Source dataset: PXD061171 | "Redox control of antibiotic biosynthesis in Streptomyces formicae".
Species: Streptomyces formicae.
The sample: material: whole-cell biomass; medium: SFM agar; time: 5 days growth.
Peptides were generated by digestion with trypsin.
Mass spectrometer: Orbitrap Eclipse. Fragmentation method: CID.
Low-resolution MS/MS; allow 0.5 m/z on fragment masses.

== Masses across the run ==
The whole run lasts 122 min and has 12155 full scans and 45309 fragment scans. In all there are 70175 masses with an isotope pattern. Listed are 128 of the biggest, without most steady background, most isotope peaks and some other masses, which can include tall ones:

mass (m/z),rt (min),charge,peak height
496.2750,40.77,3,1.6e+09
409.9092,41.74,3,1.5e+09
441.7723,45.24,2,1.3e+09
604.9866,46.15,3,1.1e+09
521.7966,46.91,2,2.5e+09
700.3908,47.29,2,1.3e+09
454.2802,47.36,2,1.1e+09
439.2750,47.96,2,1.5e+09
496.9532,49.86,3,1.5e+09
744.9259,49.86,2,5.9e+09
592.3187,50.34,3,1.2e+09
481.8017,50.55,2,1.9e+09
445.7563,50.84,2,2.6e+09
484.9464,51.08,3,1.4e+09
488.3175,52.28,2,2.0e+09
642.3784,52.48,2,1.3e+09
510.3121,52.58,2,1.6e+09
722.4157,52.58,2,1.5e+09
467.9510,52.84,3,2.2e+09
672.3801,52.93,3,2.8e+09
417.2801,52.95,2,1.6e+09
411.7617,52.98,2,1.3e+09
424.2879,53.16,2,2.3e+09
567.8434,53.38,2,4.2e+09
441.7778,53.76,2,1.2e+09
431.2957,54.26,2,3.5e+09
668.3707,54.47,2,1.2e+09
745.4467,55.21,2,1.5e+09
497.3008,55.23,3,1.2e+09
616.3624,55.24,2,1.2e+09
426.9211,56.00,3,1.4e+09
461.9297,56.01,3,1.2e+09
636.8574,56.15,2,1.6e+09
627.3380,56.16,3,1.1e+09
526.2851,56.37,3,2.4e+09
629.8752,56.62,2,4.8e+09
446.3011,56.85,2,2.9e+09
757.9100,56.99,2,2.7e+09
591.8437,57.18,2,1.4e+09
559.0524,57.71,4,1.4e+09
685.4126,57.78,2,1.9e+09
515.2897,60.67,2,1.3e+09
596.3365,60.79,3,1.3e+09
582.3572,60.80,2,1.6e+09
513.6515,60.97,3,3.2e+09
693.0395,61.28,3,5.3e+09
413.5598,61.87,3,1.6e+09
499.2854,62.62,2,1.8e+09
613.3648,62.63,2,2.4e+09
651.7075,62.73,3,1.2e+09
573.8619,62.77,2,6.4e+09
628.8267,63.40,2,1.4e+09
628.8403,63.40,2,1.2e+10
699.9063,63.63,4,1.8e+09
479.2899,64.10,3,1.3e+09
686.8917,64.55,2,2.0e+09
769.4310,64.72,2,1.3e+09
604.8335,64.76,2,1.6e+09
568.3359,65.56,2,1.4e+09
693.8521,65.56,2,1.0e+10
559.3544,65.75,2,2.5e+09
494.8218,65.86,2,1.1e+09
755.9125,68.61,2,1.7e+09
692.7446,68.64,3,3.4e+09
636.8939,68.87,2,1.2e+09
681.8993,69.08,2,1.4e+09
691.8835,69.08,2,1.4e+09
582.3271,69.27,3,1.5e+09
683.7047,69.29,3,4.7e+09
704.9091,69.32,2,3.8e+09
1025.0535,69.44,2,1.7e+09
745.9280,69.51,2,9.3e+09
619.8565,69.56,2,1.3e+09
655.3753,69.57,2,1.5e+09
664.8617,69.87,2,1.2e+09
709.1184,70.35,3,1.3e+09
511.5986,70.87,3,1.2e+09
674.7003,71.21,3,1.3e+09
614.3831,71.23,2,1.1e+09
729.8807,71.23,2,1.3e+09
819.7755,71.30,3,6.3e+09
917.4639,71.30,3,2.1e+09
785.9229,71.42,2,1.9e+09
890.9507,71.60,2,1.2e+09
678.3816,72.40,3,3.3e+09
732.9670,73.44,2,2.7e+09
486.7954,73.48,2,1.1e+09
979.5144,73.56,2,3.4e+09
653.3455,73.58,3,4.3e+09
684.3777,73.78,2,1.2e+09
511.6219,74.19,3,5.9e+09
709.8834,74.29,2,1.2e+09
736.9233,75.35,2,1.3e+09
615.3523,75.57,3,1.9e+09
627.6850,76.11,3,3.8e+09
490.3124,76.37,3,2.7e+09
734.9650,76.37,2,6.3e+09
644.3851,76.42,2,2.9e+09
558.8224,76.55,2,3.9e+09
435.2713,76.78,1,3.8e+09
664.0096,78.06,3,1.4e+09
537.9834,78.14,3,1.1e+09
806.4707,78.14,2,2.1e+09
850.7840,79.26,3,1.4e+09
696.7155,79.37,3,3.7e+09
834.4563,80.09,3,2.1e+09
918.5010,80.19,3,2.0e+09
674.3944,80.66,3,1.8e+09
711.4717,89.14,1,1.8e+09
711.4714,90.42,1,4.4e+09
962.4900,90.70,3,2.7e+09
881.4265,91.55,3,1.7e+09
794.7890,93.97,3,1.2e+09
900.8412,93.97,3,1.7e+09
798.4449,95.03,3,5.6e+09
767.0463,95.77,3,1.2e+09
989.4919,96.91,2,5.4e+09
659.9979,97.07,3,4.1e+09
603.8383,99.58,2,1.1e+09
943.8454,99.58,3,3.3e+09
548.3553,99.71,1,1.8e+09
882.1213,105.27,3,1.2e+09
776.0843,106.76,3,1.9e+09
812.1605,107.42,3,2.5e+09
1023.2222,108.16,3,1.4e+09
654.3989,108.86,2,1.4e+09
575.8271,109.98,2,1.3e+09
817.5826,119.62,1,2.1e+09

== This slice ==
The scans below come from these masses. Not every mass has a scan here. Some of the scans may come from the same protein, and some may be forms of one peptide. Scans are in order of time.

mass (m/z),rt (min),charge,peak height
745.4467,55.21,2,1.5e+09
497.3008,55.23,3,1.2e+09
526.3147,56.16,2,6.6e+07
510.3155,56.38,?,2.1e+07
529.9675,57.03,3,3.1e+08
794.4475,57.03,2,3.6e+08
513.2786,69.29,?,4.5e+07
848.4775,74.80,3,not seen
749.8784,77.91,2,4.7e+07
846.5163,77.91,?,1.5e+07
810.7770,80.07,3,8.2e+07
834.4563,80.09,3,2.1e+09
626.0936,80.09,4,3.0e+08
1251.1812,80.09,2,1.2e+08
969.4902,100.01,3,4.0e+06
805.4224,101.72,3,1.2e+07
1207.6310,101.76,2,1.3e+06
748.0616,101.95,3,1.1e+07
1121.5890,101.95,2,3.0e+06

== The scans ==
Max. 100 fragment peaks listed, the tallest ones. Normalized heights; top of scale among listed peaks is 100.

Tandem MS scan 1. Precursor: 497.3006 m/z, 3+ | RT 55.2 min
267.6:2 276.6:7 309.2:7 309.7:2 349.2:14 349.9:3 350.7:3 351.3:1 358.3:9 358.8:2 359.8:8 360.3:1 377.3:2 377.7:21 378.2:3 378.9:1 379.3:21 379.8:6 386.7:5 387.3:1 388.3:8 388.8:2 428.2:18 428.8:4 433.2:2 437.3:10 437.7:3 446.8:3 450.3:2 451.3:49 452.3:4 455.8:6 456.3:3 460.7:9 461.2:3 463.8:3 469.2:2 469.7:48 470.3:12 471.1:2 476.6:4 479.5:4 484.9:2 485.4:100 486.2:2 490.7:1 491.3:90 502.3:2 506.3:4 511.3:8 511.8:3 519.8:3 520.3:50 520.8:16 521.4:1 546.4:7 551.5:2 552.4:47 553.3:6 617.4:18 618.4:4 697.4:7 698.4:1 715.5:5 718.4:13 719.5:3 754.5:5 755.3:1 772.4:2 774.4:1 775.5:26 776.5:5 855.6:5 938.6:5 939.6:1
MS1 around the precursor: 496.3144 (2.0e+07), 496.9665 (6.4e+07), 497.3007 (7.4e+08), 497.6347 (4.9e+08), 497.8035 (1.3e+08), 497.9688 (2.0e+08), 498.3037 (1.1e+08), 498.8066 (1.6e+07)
Proposed sequence: [TMTpro]-QIATGYTK[TMTpro] (confidence 0.99)
From: Peptidase S8/S53 domain-containing protein (KY5_5080, A0A291QEW0)
Labelled peaks:
451.3,y1 +K[TMTpro]
552.4,y2 +T
715.5,y3 +Y
358.3,y3 2+
772.4,y4 +G
386.7,y4 2+
437.3,y5 2+ +T
433.2,b1 +[TMTpro]-Q
546.4,b2 +I
617.4,b3 +A
718.4,b4 +T
359.8,b4 2+
775.5,b5 +G
388.3,b5 2+
938.6,b6 +Y
469.7,b6 2+
520.3,b7 2+ +T
697.4,y3-H2O
754.5,y4-H2O
377.7,y4-H2O 2+
428.2,y5-H2O 2+
379.3,b5-H2O 2+
460.7,b6-H2O 2+
491.3,p-H2O 3+
452.3,y1 isotope
553.3,y2 isotope
618.4,b3 isotope
698.4,y3-H2O isotope
719.5,b4 isotope
755.3,y4-H2O isotope
776.5,b5 isotope
939.6,b6 isotope

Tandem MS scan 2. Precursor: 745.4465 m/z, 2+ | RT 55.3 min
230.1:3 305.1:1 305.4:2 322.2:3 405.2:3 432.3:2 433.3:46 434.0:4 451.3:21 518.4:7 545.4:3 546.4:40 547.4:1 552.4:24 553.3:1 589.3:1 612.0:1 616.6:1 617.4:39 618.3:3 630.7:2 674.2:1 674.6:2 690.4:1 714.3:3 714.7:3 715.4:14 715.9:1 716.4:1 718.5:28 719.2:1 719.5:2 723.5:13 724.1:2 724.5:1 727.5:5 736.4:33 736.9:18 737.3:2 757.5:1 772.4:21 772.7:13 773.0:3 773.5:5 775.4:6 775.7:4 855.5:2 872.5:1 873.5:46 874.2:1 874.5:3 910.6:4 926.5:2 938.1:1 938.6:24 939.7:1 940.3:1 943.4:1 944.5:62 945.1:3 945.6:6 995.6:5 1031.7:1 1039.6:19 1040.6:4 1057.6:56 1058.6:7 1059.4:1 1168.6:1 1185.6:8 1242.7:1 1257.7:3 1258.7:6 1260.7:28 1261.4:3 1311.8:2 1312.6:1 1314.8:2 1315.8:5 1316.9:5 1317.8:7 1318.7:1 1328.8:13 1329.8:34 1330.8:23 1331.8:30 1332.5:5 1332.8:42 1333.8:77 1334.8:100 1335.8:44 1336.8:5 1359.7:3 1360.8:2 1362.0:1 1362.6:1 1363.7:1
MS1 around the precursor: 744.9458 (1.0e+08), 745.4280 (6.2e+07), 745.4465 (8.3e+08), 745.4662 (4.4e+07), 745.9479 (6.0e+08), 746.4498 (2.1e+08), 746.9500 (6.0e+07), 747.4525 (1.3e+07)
Same neutral mass as scan 1, in a different charge state and at about the same time. The peaks in common include scan 1's b3, b4, b5, b6, y1, y2, y3 and y4.
Proposed sequence: [TMTpro]-QIATGYTK[TMTpro] (confidence 0.99)
From: Peptidase S8/S53 domain-containing protein (KY5_5080, A0A291QEW0)
Labelled peaks:
451.3,y1 +K[TMTpro]
552.4,y2 +T
715.4,y3 +Y
772.4,y4 +G
873.5,y5 +T
944.5,y6 +A
1057.6,y7 +I
433.3,b1 +[TMTpro]-Q
546.4,b2 +I
617.4,b3 +A
718.5,b4 +T
775.4,b5 +G
938.6,b6 +Y
1039.6,b7 +T
405.2,a1
518.4,a2
910.6,a6
736.4,p-H2O 2+
547.4,b2 isotope
553.3,y2 isotope
618.3,b3 isotope
939.7,b6 isotope
1058.6,y7 isotope

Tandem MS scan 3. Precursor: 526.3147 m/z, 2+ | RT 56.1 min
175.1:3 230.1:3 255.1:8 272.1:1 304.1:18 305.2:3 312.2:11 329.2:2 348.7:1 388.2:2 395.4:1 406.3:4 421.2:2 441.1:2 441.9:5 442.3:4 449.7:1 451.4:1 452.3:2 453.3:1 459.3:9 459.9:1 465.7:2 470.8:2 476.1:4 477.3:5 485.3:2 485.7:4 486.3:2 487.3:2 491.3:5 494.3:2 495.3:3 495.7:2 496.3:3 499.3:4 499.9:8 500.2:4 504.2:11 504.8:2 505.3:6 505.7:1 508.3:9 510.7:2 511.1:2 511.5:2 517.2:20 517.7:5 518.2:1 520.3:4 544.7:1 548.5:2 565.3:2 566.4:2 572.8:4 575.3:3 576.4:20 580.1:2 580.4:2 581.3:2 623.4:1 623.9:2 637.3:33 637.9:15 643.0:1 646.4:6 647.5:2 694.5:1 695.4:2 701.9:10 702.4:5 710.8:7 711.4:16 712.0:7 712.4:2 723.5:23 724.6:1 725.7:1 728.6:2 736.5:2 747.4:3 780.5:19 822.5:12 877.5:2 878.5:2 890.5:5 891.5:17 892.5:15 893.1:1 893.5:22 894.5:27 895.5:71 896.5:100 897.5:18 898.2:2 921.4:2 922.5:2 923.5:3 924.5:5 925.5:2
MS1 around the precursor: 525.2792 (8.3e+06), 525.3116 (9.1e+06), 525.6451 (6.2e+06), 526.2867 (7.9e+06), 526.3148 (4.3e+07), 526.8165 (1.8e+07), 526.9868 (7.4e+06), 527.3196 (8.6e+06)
Proposed sequence: [TMTpro]-TAVFGPR (confidence 0.99)
From: Peptidase S8/S53 domain-containing protein (KY5_5080, A0A291QEW0)
Labelled peaks:
175.1,y1 +R
329.2,y3 +GP
476.1,y4 +F
575.3,y5 +V
646.4,y6 +A
406.3,b1 +[TMTpro]-T
477.3,b2 +A
576.4,b3 +V
723.5,b4 +F
780.5,b5 +G
312.2,y3-NH3
548.5,a3
459.3,b2-H2O or y4-NH3
517.2,p-H2O 2+
647.5,y6 isotope
724.6,b4 isotope

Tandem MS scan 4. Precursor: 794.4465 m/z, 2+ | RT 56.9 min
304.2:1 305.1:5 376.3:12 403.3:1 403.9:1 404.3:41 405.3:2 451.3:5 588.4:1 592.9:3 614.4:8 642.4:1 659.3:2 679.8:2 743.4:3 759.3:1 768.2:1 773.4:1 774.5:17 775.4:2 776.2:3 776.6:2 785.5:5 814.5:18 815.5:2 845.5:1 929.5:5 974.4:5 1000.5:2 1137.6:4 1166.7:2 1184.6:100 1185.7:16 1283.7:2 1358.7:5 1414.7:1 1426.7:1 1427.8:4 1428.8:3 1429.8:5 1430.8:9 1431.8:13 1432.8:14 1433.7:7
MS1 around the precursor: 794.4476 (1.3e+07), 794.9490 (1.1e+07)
Proposed sequence: [TMTpro]-VPSADAEYK[TMTpro] (confidence 0.99)
From: Peptidase S8/S53 domain-containing protein (KY5_5080, A0A291QEW0)
Labelled peaks:
451.3,y1 +K[TMTpro]
614.4,y2 +Y
743.4,y3 +E
814.5,y4 +A
929.5,y5 +D
1000.5,y6 +A
1184.6,y8 +PS
592.9,y8 2+
404.3,b1 +[TMTpro]-V
588.4,b3 +PS
659.3,b4 +A
774.5,b5 +D
845.5,b6 +A
974.4,b7 +E
1137.6,b8 +Y
1166.7,y8-H2O
376.3,a1
785.5,p-H2O 2+
405.3,b1 isotope
775.4,b5 isotope
815.5,y4 isotope
1185.7,y8 isotope

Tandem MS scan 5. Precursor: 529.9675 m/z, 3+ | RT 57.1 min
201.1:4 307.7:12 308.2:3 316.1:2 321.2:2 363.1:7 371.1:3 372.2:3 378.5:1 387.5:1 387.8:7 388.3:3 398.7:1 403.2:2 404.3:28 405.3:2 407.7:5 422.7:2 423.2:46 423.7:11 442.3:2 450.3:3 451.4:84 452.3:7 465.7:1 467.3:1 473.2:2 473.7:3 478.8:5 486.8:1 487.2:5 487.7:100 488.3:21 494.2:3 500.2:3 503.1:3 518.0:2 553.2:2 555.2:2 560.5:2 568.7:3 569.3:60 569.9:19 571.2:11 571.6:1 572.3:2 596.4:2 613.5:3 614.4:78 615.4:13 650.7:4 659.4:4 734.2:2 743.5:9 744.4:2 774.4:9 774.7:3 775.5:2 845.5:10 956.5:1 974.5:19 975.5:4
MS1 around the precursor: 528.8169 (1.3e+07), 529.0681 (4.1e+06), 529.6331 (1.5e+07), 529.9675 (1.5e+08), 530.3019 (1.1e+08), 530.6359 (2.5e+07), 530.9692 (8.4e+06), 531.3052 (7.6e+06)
The same neutral mass as scan 4, at another charge and at about the same time. Recurring here: that scan's b1, b4, b5, b6, b7, y1, y2 and y3.
Proposed sequence: [TMTpro]-VPSADAEYK[TMTpro] (confidence 0.99)
From: Peptidase S8/S53 domain-containing protein (KY5_5080, A0A291QEW0)
Labelled peaks:
451.4,y1 +K[TMTpro]
614.4,y2 +Y
307.7,y2 2+
743.5,y3 +E
372.2,y3 2+
407.7,y4 2+ +A
404.3,b1 +[TMTpro]-V
659.4,b4 +PSA
774.4,b5 +D
387.8,b5 2+
845.5,b6 +A
423.2,b6 2+
974.5,b7 +E
487.7,b7 2+
569.3,b8 2+ +Y
596.4,y2-H2O
478.8,b7-H2O 2+
405.3,b1 isotope
452.3,y1 isotope
615.4,y2 isotope
744.4,y3 isotope
975.5,b7 isotope

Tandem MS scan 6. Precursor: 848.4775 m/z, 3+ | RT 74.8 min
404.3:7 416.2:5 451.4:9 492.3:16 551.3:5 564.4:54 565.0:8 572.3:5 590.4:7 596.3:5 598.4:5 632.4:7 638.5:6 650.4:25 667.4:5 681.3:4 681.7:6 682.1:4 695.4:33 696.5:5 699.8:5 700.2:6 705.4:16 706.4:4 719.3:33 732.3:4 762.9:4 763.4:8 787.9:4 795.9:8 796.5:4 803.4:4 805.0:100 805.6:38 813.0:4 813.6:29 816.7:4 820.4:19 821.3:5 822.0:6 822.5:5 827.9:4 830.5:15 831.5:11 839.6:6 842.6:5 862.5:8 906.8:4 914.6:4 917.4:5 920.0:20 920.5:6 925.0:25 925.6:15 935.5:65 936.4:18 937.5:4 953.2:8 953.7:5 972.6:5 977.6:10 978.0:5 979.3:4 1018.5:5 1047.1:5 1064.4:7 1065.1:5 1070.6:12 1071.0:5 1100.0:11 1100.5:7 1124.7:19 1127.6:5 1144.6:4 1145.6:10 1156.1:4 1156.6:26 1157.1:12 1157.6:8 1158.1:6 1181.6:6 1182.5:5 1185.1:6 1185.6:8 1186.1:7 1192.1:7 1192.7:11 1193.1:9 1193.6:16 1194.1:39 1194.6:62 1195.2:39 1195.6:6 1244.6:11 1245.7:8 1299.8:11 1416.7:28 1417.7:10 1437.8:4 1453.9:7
Proposed sequence: [TMTpro]-VGEN[Deamidated]DDPLVGDK[TMTpro]PFK[TMTpro] (confidence 0.99)
From: Peptidase S8/S53 domain-containing protein (KY5_5080, A0A291QEW0)
Labelled peaks:
451.4,y1 +K[TMTpro]
598.4,y2 +F
695.4,y3 +P
1299.8,y6 +GDK[TMTpro]
650.4,y6 2+
805.0,y9 2+ +PLV
862.5,y10 2+ +D
920.0,y11 2+ +D
977.6,y12 2+ +N[Deamidated]
1070.6,y14 2+ +GE
404.3,b1 +[TMTpro]-V
590.4,b3 +GE
705.4,b4 +N[Deamidated]
820.4,b5 +D
935.5,b6 +D
1145.6,b8 +PL
1244.6,b9 +V
1416.7,b11 +GD
925.0,b12 2+ +K[TMTpro]
1047.1,b14 2+ +PF
572.3,b3-H2O
803.4,b5-NH3
917.4,b6-H2O
564.4,b8-H2O 2+ or y4 2+
696.5,y3 isotope
706.4,b4 isotope
821.3,b5 isotope
936.4,b6 isotope
1245.7,b9 isotope
1417.7,b11 isotope

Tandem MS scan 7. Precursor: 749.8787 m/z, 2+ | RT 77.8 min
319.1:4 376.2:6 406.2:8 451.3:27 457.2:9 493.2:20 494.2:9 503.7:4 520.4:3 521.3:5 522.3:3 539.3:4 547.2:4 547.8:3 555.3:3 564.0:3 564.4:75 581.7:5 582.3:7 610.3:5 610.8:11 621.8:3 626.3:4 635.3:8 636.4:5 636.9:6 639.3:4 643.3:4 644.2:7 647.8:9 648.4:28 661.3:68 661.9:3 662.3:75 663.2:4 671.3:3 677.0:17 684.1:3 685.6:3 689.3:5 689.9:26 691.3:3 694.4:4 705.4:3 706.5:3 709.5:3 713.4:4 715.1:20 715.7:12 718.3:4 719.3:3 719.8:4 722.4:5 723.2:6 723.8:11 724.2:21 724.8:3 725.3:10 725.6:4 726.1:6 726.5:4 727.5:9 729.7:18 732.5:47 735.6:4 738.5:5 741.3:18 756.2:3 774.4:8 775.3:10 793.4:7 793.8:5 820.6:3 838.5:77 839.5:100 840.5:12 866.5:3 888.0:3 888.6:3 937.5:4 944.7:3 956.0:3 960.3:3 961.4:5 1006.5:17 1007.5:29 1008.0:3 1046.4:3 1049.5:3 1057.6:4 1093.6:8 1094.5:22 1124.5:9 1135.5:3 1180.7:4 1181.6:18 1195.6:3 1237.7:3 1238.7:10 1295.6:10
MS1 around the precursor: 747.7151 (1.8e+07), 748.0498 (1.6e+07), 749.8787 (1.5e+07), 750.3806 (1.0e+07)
Proposed sequence: [TMTpro]-AYGELPASSGGW (confidence 0.99)
From: Peptidase S8/S53 domain-containing protein (KY5_5080, A0A291QEW0)
Labelled peaks:
319.1,y3 +GGW
406.2,y4 +S
493.2,y5 +S
564.4,y6 +A
661.3,y7 +P
774.4,y8 +L
376.2,b1 +[TMTpro]-A
539.3,b2 +Y
838.5,b5 +GEL
1006.5,b7 +PA
1093.6,b8 +S
1180.7,b9 +S
1237.7,b10 +G
643.3,y7-H2O
521.3,b2-H2O
820.6,b5-H2O

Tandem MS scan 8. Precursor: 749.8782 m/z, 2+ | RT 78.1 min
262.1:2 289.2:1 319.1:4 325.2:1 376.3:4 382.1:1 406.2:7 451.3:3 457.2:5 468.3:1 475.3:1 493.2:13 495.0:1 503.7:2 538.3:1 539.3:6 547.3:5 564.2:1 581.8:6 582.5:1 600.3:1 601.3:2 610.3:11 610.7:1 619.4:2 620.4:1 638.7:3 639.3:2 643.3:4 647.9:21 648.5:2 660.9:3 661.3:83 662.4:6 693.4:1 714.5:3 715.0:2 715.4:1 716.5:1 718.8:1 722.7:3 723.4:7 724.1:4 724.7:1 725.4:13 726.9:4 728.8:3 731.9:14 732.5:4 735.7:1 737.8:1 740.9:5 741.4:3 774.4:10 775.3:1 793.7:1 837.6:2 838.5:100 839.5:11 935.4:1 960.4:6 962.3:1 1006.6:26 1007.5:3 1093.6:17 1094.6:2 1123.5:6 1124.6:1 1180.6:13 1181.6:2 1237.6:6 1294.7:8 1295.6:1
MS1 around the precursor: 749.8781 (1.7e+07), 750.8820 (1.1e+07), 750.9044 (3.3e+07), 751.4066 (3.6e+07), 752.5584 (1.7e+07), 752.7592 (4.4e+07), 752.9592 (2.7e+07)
Same precursor as scan 7 and at about the same time. The peaks in common include scan 7's b8, b9, b10, y3, y4, y5, y7 and y8.
Proposed sequence: [TMTpro]-AYGELPASSGGW (confidence 0.99)
From: Peptidase S8/S53 domain-containing protein (KY5_5080, A0A291QEW0)
Labelled peaks:
262.1,y2 +GW
319.1,y3 +G
406.2,y4 +S
493.2,y5 +S
661.3,y7 +PA
774.4,y8 +L
960.4,y10 +GE
1123.5,y11 +Y
376.3,b1 +[TMTpro]-A
539.3,b2 +Y
725.4,b4 +GE
838.5,b5 +L
1006.6,b7 +PA
1093.6,b8 +S
1180.6,b9 +S
1237.6,b10 +G
1294.7,b11 +G
643.3,y7-H2O
740.9,p-H2O 2+
662.4,y7 isotope
775.3,y8 isotope
839.5,b5 isotope
1007.5,b7 isotope
1094.6,b8 isotope
1124.6,y11 isotope
1181.6,b9 isotope
1295.6,b11 isotope

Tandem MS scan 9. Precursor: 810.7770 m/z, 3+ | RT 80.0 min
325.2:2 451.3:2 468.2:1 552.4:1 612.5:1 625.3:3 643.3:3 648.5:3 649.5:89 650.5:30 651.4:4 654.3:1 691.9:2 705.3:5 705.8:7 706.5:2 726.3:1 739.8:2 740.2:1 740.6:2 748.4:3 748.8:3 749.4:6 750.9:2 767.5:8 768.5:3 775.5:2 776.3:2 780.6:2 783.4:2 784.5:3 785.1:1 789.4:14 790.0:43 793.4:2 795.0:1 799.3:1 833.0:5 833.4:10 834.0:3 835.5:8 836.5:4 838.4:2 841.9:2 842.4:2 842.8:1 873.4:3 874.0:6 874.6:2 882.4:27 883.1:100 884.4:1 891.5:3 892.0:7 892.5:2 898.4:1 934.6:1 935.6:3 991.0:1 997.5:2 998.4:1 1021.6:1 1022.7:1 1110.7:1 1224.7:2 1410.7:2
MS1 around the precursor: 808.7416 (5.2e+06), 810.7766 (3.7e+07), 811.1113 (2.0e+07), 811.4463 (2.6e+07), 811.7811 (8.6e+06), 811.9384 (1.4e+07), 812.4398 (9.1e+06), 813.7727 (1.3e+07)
Proposed sequence: [TMTpro]-YGELPASSGGWSVSVPTK[TMTpro] (confidence 0.99)
From: Peptidase S8/S53 domain-containing protein (KY5_5080, A0A291QEW0)
Labelled peaks:
649.5,y3 +PTK[TMTpro]
835.5,y5 +SV
767.5,b4
935.6,b6 +PA
891.5,b15 2+
789.4,b13-H2O 2+
882.4,b15-H2O 2+
650.5,y3 isotope
768.5,b4 isotope

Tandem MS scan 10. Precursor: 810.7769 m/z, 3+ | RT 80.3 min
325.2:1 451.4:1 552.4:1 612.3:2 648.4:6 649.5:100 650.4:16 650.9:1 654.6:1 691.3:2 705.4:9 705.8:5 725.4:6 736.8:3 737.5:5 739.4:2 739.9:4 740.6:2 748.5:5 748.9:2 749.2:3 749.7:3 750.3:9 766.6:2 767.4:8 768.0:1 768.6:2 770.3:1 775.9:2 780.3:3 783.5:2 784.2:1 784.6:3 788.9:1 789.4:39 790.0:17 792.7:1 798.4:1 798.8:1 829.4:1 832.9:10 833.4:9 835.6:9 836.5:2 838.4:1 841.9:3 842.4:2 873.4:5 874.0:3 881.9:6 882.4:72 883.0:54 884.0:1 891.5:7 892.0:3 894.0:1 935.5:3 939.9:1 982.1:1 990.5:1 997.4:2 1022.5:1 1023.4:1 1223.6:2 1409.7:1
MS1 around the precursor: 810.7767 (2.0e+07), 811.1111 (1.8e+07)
The same precursor as scan 9 and at about the same time. The peaks in common include that scan's b4, b6, b15 2+, y3 and y5.
Proposed sequence: [TMTpro]-YGELPASSGGWSVSVPTK[TMTpro] (confidence 0.99)
From: Peptidase S8/S53 domain-containing protein (KY5_5080, A0A291QEW0)
Labelled peaks:
649.5,y3 +PTK[TMTpro]
835.6,y5 +SV
767.4,b4
935.5,b6 +PA
612.3,b10 2+
841.9,b14 2+
891.5,b15 2+ +V
789.4,b13-H2O 2+
882.4,b15-H2O 2+
705.4,b11 2+ or y11 2+
832.9,y14 2+ or b14-H2O 2+
650.4,y3 isotope
836.5,y5 isotope

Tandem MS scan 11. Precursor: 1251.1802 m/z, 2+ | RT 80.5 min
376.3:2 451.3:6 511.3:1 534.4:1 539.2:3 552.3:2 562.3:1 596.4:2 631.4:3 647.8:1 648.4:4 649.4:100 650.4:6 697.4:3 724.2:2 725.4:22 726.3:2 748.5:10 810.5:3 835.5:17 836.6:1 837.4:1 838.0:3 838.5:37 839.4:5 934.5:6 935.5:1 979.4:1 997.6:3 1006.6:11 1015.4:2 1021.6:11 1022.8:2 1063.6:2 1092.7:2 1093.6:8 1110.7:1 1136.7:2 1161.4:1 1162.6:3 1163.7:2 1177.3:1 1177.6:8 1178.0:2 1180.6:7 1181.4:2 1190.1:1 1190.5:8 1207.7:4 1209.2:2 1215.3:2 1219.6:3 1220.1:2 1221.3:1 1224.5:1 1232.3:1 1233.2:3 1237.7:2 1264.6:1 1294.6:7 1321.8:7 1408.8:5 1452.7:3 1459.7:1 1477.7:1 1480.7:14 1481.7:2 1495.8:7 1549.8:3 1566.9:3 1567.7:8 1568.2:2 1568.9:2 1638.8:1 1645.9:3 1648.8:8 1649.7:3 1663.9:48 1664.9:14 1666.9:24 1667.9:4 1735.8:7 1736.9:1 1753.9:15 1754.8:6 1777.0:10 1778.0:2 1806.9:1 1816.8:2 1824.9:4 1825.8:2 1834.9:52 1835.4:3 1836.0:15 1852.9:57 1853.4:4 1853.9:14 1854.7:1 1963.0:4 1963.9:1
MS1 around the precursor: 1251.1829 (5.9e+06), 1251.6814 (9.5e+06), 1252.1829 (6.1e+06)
Against scan 9, the neutral mass is about 71.04 Da heavier. The two peak together, so the shorter may have broken off the longer in the ion source. The peaks in common include that scan's y3 and y5. Moved by the same mass: that scan's b4 to 838.5 (b5 here), b6 to 1006.6 (b7 here).
Proposed sequence: [TMTpro]-AYGELPASSGGWSVSVPTK[TMTpro] (confidence 0.99)
From: Peptidase S8/S53 domain-containing protein (KY5_5080, A0A291QEW0)
Labelled peaks:
451.3,y1 +K[TMTpro]
552.3,y2 +T
649.4,y3 +P
748.5,y4 +V
835.5,y5 +S
934.5,y6 +V
1021.6,y7 +S
1207.7,y8 +W
1321.8,y10 +GG
1408.8,y11 +S
1495.8,y12 +S
1566.9,y13 +A
1663.9,y14 +P
1777.0,y15 +L
1963.0,y17 +GE
376.3,b1 +[TMTpro]-A
539.2,b2 +Y
725.4,b4 +GE
838.5,b5 +L
1006.6,b7 +PA
1093.6,b8 +S
1180.6,b9 +S
1237.7,b10 +G
1294.6,b11 +G
1480.7,b12 +W
1567.7,b13 +S
1666.9,b14 +V
1753.9,b15 +S
1852.9,b16 +V
631.4,y3-H2O
1645.9,y14-H2O
1162.6,b9-H2O
1219.6,b10-H2O
1648.8,b14-H2O
1735.8,b15-H2O
1834.9,b16-H2O
697.4,a4
810.5,a5
1452.7,a12
1824.9,a16
650.4,y3 isotope
726.3,b4 isotope
836.6,y5 isotope
839.4,b5 isotope
1022.8,y7 isotope
1163.7,b9-H2O isotope
1481.7,b12 isotope
1649.7,b14-H2O isotope
1664.9,y14 isotope
1667.9,b14 isotope
1736.9,b15-H2O isotope
1754.8,b15 isotope
1778.0,y15 isotope
1963.9,y17 isotope

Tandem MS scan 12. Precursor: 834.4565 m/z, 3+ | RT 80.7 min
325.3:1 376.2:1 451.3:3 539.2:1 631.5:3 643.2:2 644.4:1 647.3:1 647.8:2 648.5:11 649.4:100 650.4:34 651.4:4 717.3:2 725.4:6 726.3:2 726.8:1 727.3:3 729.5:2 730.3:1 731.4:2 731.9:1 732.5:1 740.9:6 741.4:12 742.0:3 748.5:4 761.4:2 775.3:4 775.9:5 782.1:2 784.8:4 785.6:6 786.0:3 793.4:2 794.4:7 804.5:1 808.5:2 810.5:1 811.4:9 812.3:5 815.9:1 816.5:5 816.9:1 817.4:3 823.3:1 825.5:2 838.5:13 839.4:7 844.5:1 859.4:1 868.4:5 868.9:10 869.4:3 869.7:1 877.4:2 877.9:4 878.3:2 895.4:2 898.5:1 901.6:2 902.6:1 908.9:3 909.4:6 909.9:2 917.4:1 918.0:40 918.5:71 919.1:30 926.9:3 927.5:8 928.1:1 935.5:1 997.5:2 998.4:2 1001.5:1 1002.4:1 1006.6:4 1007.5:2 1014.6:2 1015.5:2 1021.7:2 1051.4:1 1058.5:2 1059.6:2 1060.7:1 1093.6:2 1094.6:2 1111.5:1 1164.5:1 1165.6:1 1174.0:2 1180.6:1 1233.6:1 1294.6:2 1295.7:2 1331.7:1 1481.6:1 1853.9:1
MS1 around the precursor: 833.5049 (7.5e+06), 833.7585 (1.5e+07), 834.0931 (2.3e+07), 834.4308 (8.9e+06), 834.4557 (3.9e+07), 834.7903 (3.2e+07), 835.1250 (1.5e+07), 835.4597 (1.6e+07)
The same neutral mass as scan 11, at another charge and at about the same time. Recurring here: that scan's b4, b5, b7, b9, b11, y1 and y3.
Proposed sequence: [TMTpro]-AYGELPASSGGWSVSVPTK[TMTpro] (confidence 0.99)
From: Peptidase S8/S53 domain-containing protein (KY5_5080, A0A291QEW0)
Labelled peaks:
451.3,y1 +K[TMTpro]
649.4,y3 +PT
725.4,b4
838.5,b5 +L
1006.6,b7 +PA
1180.6,b9 +SS
1294.6,b11 +GG
647.8,b11 2+
740.9,b12 2+ +W
927.5,b16 2+
631.5,y3-H2O
731.4,y4-NH3
868.4,b15-H2O 2+
918.0,b16-H2O 2+
650.4,y3 isotope
726.3,b4 isotope
839.4,b5 isotope
1007.5,b7 isotope
1295.7,b11 isotope

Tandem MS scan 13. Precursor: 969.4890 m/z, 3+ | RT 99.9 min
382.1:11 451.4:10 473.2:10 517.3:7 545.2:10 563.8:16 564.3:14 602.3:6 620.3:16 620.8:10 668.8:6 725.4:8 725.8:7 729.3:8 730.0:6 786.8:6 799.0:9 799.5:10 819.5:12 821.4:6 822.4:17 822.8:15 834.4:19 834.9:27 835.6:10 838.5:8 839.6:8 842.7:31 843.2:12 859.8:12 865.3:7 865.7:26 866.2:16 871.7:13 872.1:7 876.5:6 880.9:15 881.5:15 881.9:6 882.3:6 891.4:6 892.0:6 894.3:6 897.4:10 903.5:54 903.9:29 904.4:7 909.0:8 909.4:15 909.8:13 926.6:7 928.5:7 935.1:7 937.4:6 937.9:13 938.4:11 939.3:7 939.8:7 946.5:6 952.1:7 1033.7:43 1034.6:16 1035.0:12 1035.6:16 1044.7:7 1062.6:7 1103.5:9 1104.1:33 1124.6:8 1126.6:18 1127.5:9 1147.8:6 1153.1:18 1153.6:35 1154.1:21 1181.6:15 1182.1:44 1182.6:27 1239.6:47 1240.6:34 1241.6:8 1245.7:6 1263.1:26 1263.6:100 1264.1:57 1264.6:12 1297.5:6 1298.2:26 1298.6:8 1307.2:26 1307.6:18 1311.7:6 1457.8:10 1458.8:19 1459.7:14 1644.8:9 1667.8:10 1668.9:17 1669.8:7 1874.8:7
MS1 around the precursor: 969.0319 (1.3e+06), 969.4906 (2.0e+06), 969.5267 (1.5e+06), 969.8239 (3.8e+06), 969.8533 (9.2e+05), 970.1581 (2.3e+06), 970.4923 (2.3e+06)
Proposed sequence: [TMTpro]-TGNEISGYLPLFADGQTHVGYSLY (confidence 0.99)
From: Peptidase S8/S53 domain-containing protein (KY5_5080, A0A291QEW0)
Labelled peaks:
382.1,y3 +SLY
545.2,y4 +Y
602.3,y5 +G
838.5,y7 +HV
1124.6,y10 +GQT
1457.8,y13 +FAD
729.3,y13 2+
1044.7,y19 2+
819.5,b5
1126.6,b8 +SGY
799.0,b12 2+
892.0,b14 2+ +AD
1035.0,b17 2+ +GQT
1103.5,b18 2+ +H
1153.1,b19 2+ +V
1182.1,b20 2+ +G
1263.6,b21 2+ +Y
1307.2,b22 2+ +S
946.5,b7-NH3
620.3,y11 2+ or b9 2+
834.4,y15 2+ or b13 2+
1239.6,y11 or b9
1667.8,y15 or b13
1127.5,b8 isotope

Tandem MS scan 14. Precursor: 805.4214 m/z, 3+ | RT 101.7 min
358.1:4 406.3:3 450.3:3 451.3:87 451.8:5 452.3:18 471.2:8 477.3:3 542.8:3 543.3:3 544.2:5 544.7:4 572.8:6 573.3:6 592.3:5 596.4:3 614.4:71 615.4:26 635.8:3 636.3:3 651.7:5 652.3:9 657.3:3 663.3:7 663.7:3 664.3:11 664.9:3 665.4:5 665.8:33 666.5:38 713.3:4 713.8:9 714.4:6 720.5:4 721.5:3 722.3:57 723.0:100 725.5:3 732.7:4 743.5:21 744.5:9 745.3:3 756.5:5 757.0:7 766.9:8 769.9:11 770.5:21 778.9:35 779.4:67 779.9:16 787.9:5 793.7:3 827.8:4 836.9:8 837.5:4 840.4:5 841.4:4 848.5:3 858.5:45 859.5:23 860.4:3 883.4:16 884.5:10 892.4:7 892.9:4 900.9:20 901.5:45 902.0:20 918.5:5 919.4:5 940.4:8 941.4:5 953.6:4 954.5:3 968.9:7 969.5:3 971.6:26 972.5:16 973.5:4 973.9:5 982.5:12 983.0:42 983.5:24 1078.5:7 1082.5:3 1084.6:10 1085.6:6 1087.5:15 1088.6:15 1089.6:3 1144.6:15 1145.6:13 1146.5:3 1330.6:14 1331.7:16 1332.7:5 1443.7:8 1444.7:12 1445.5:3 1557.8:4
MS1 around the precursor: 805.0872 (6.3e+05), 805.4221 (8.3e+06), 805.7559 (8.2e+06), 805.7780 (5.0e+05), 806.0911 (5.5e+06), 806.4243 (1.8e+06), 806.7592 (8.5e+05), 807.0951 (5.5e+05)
Proposed sequence: [TMTpro]-TADAGYGFGWLLDEYK[TMTpro] (confidence 0.99)
From: Peptidase S8/S53 domain-containing protein (KY5_5080, A0A291QEW0)
Labelled peaks:
451.3,y1 +K[TMTpro]
614.4,y2 +Y
743.5,y3 +E
858.5,y4 +D
971.6,y5 +L
1084.6,y6 +L
542.8,y6 2+
664.3,y8 2+ +GW
969.5,y14 2+
406.3,b1 +[TMTpro]-T
477.3,b2 +A
592.3,b3 +D
663.3,b4 +A
720.5,b5 +G
883.4,b6 +Y
940.4,b7 +G
1087.5,b8 +F
544.2,b8 2+
1144.6,b9 +G
572.8,b9 2+
1330.6,b10 +W
665.8,b10 2+
1443.7,b11 +L
722.3,b11 2+
779.4,b12 2+ +L
836.9,b13 2+ +D
900.9,b14 2+ +E
983.0,b15 2+ +Y
596.4,y2-H2O
725.5,y3-H2O
840.4,y4-H2O
953.6,y5-H2O
769.9,b12-H2O 2+
713.8,b11-H2O 2+ or b11-NH3 2+
615.4,y2 isotope
744.5,y3 isotope
859.5,y4 isotope
884.5,b6 isotope
941.4,b7 isotope
972.5,y5 isotope
1085.6,y6 isotope
1145.6,b9 isotope

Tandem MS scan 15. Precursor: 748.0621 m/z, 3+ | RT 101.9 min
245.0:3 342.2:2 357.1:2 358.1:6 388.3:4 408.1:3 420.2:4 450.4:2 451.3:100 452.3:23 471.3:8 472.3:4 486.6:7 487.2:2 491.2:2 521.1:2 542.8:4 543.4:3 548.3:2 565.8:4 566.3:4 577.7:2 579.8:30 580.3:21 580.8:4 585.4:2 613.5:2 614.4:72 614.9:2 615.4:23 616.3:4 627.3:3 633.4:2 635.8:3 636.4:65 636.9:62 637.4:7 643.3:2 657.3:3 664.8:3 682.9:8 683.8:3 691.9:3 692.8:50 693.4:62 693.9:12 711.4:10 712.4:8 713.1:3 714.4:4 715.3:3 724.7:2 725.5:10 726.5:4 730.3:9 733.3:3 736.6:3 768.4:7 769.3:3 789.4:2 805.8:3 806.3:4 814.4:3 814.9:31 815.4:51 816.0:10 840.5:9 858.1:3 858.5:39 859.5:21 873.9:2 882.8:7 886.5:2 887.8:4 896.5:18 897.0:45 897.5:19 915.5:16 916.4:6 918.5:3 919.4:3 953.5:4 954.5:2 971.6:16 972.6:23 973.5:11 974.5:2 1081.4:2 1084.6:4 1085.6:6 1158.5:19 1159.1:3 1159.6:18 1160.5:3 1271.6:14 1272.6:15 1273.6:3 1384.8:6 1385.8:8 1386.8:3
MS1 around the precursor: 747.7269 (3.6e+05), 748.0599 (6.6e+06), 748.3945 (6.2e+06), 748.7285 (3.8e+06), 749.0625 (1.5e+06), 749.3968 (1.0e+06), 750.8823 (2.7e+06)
Against scan 14, this peptide measures about 172.08 Da lighter. The peaks in common include that scan's y1, y2, y4, y5, y6 and y6 2+. Moved by the same mass: scan 14's b3 to 420.2 (b1 here), b5 to 548.3 (b3 here), b6 to 711.4 (b4 here), b7 to 768.4 (b5 here), b8 to 915.5 (b6 here).
Proposed sequence: [TMTpro]-DAGYGFGWLLDEYK[TMTpro] (confidence 0.99)
From: Peptidase S8/S53 domain-containing protein (KY5_5080, A0A291QEW0)
Labelled peaks:
451.3,y1 +K[TMTpro]
614.4,y2 +Y
858.5,y4 +DE
971.6,y5 +L
1084.6,y6 +L
542.8,y6 2+
635.8,y7 2+ +W
420.2,b1 +[TMTpro]-D
548.3,b3 +AG
711.4,b4 +Y
768.4,b5 +G
915.5,b6 +F
972.6,b7 +G
1158.5,b8 +W
579.8,b8 2+
1271.6,b9 +L
1384.8,b10 +L
692.8,b10 2+
814.9,b12 2+ +DE
896.5,b13 2+ +Y
725.5,y3-H2O
840.5,y4-H2O
953.5,y5-H2O
897.5,b6-H2O
452.3,y1 isotope
769.3,b5 isotope
859.5,y4 isotope
916.4,b6 isotope
973.5,b7 isotope

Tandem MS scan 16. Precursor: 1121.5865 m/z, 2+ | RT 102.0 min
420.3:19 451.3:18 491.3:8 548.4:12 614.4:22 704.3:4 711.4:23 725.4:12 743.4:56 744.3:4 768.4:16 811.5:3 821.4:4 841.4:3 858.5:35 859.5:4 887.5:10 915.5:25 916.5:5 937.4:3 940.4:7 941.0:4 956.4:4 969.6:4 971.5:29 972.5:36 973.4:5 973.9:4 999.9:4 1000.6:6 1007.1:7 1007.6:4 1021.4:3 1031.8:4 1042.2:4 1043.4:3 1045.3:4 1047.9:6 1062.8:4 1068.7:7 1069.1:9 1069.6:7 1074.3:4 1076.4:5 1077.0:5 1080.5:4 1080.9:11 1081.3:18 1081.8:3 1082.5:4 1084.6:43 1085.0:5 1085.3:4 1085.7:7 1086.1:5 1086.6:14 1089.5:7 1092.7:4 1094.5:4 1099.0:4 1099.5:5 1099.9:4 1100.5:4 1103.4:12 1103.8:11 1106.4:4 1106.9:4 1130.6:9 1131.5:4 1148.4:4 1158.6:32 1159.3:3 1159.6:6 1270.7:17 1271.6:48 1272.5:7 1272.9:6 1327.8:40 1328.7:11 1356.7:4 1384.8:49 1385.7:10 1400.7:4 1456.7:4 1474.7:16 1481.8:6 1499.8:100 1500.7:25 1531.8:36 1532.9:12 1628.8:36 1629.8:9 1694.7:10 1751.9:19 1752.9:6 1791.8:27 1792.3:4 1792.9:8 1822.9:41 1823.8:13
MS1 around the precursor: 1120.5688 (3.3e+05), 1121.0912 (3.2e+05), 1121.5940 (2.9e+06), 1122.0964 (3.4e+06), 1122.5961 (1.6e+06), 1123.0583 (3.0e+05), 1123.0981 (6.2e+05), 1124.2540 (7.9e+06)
Same neutral mass as scan 15, at another charge and at about the same time. Shared peaks include that scan's b8, b9, b10, y1, y2, y4, y5 and y6.
Proposed sequence: [TMTpro]-DAGYGFGWLLDEYK[TMTpro] (confidence 0.99)
From: Peptidase S8/S53 domain-containing protein (KY5_5080, A0A291QEW0)
Labelled peaks:
451.3,y1 +K[TMTpro]
614.4,y2 +Y
743.4,y3 +E
858.5,y4 +D
971.5,y5 +L
1084.6,y6 +L
1270.7,y7 +W
1327.8,y8 +G
1474.7,y9 +F
1531.8,y10 +G
1694.7,y11 +Y
1751.9,y12 +G
1822.9,y13 +A
420.3,b1 +[TMTpro]-D
491.3,b2 +A
548.4,b3 +G
711.4,b4 +Y
768.4,b5 +G
915.5,b6 +F
972.5,b7 +G
1158.6,b8 +W
1271.6,b9 +L
1384.8,b10 +L
1499.8,b11 +D
1628.8,b12 +E
1791.8,b13 +Y
725.4,y3-H2O
841.4,y4-NH3
1456.7,y9-H2O
1481.8,b11-H2O
887.5,a6
1130.6,a8
1356.7,a10
744.3,y3 isotope
859.5,y4 isotope
916.5,b6 isotope
973.4,b7 isotope
1272.5,b9 isotope
1328.7,y8 isotope
1385.7,b10 isotope
1500.7,b11 isotope
1532.9,y10 isotope
1629.8,b12 isotope
1752.9,y12 isotope
1823.8,y13 isotope

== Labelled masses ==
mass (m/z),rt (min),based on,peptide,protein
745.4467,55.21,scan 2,[TMTpro]-QIATGYTK[TMTpro],Peptidase S8/S53 domain-containing protein (A0A291QEW0)
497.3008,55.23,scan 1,[TMTpro]-QIATGYTK[TMTpro],Peptidase S8/S53 domain-containing protein (A0A291QEW0)
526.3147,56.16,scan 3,[TMTpro]-TAVFGPR,Peptidase S8/S53 domain-containing protein (A0A291QEW0)
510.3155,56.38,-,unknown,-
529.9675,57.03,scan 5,[TMTpro]-VPSADAEYK[TMTpro],Peptidase S8/S53 domain-containing protein (A0A291QEW0)
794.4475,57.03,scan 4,[TMTpro]-VPSADAEYK[TMTpro],Peptidase S8/S53 domain-containing protein (A0A291QEW0)
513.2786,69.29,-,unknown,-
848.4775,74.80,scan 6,[TMTpro]-VGEN[Deamidated]DDPLVGDK[TMTpro]PFK[TMTpro],Peptidase S8/S53 domain-containing protein (A0A291QEW0)
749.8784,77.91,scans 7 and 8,[TMTpro]-AYGELPASSGGW,Peptidase S8/S53 domain-containing protein (A0A291QEW0)
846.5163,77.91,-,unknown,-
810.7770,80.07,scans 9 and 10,[TMTpro]-YGELPASSGGWSVSVPTK[TMTpro],Peptidase S8/S53 domain-containing protein (A0A291QEW0)
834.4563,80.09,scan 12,[TMTpro]-AYGELPASSGGWSVSVPTK[TMTpro],Peptidase S8/S53 domain-containing protein (A0A291QEW0)
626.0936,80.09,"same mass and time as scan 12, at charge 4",[TMTpro]-AYGELPASSGGWSVSVPTK[TMTpro],Peptidase S8/S53 domain-containing protein (A0A291QEW0)
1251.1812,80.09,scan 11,[TMTpro]-AYGELPASSGGWSVSVPTK[TMTpro],Peptidase S8/S53 domain-containing protein (A0A291QEW0)
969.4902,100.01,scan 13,[TMTpro]-TGNEISGYLPLFADGQTHVGYSLY,Peptidase S8/S53 domain-containing protein (A0A291QEW0)
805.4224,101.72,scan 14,[TMTpro]-TADAGYGFGWLLDEYK[TMTpro],Peptidase S8/S53 domain-containing protein (A0A291QEW0)
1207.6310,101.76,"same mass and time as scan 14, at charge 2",[TMTpro]-TADAGYGFGWLLDEYK[TMTpro],Peptidase S8/S53 domain-containing protein (A0A291QEW0)
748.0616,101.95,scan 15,[TMTpro]-DAGYGFGWLLDEYK[TMTpro],Peptidase S8/S53 domain-containing protein (A0A291QEW0)
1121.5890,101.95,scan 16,[TMTpro]-DAGYGFGWLLDEYK[TMTpro],Peptidase S8/S53 domain-containing protein (A0A291QEW0)

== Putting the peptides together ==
- Scans 1, 2, 3, 4, 5, 6, 7, 8, 9, 10, 11, 12, 13, 14, 15 and 16: 10 peptides of Peptidase S8/S53 domain-containing protein (KY5_5080, A0A291QEW0). These scans cover residues 738-753, 795-802, 829-847, 906-912, 922-945 and 959-982 of its 1115 residues.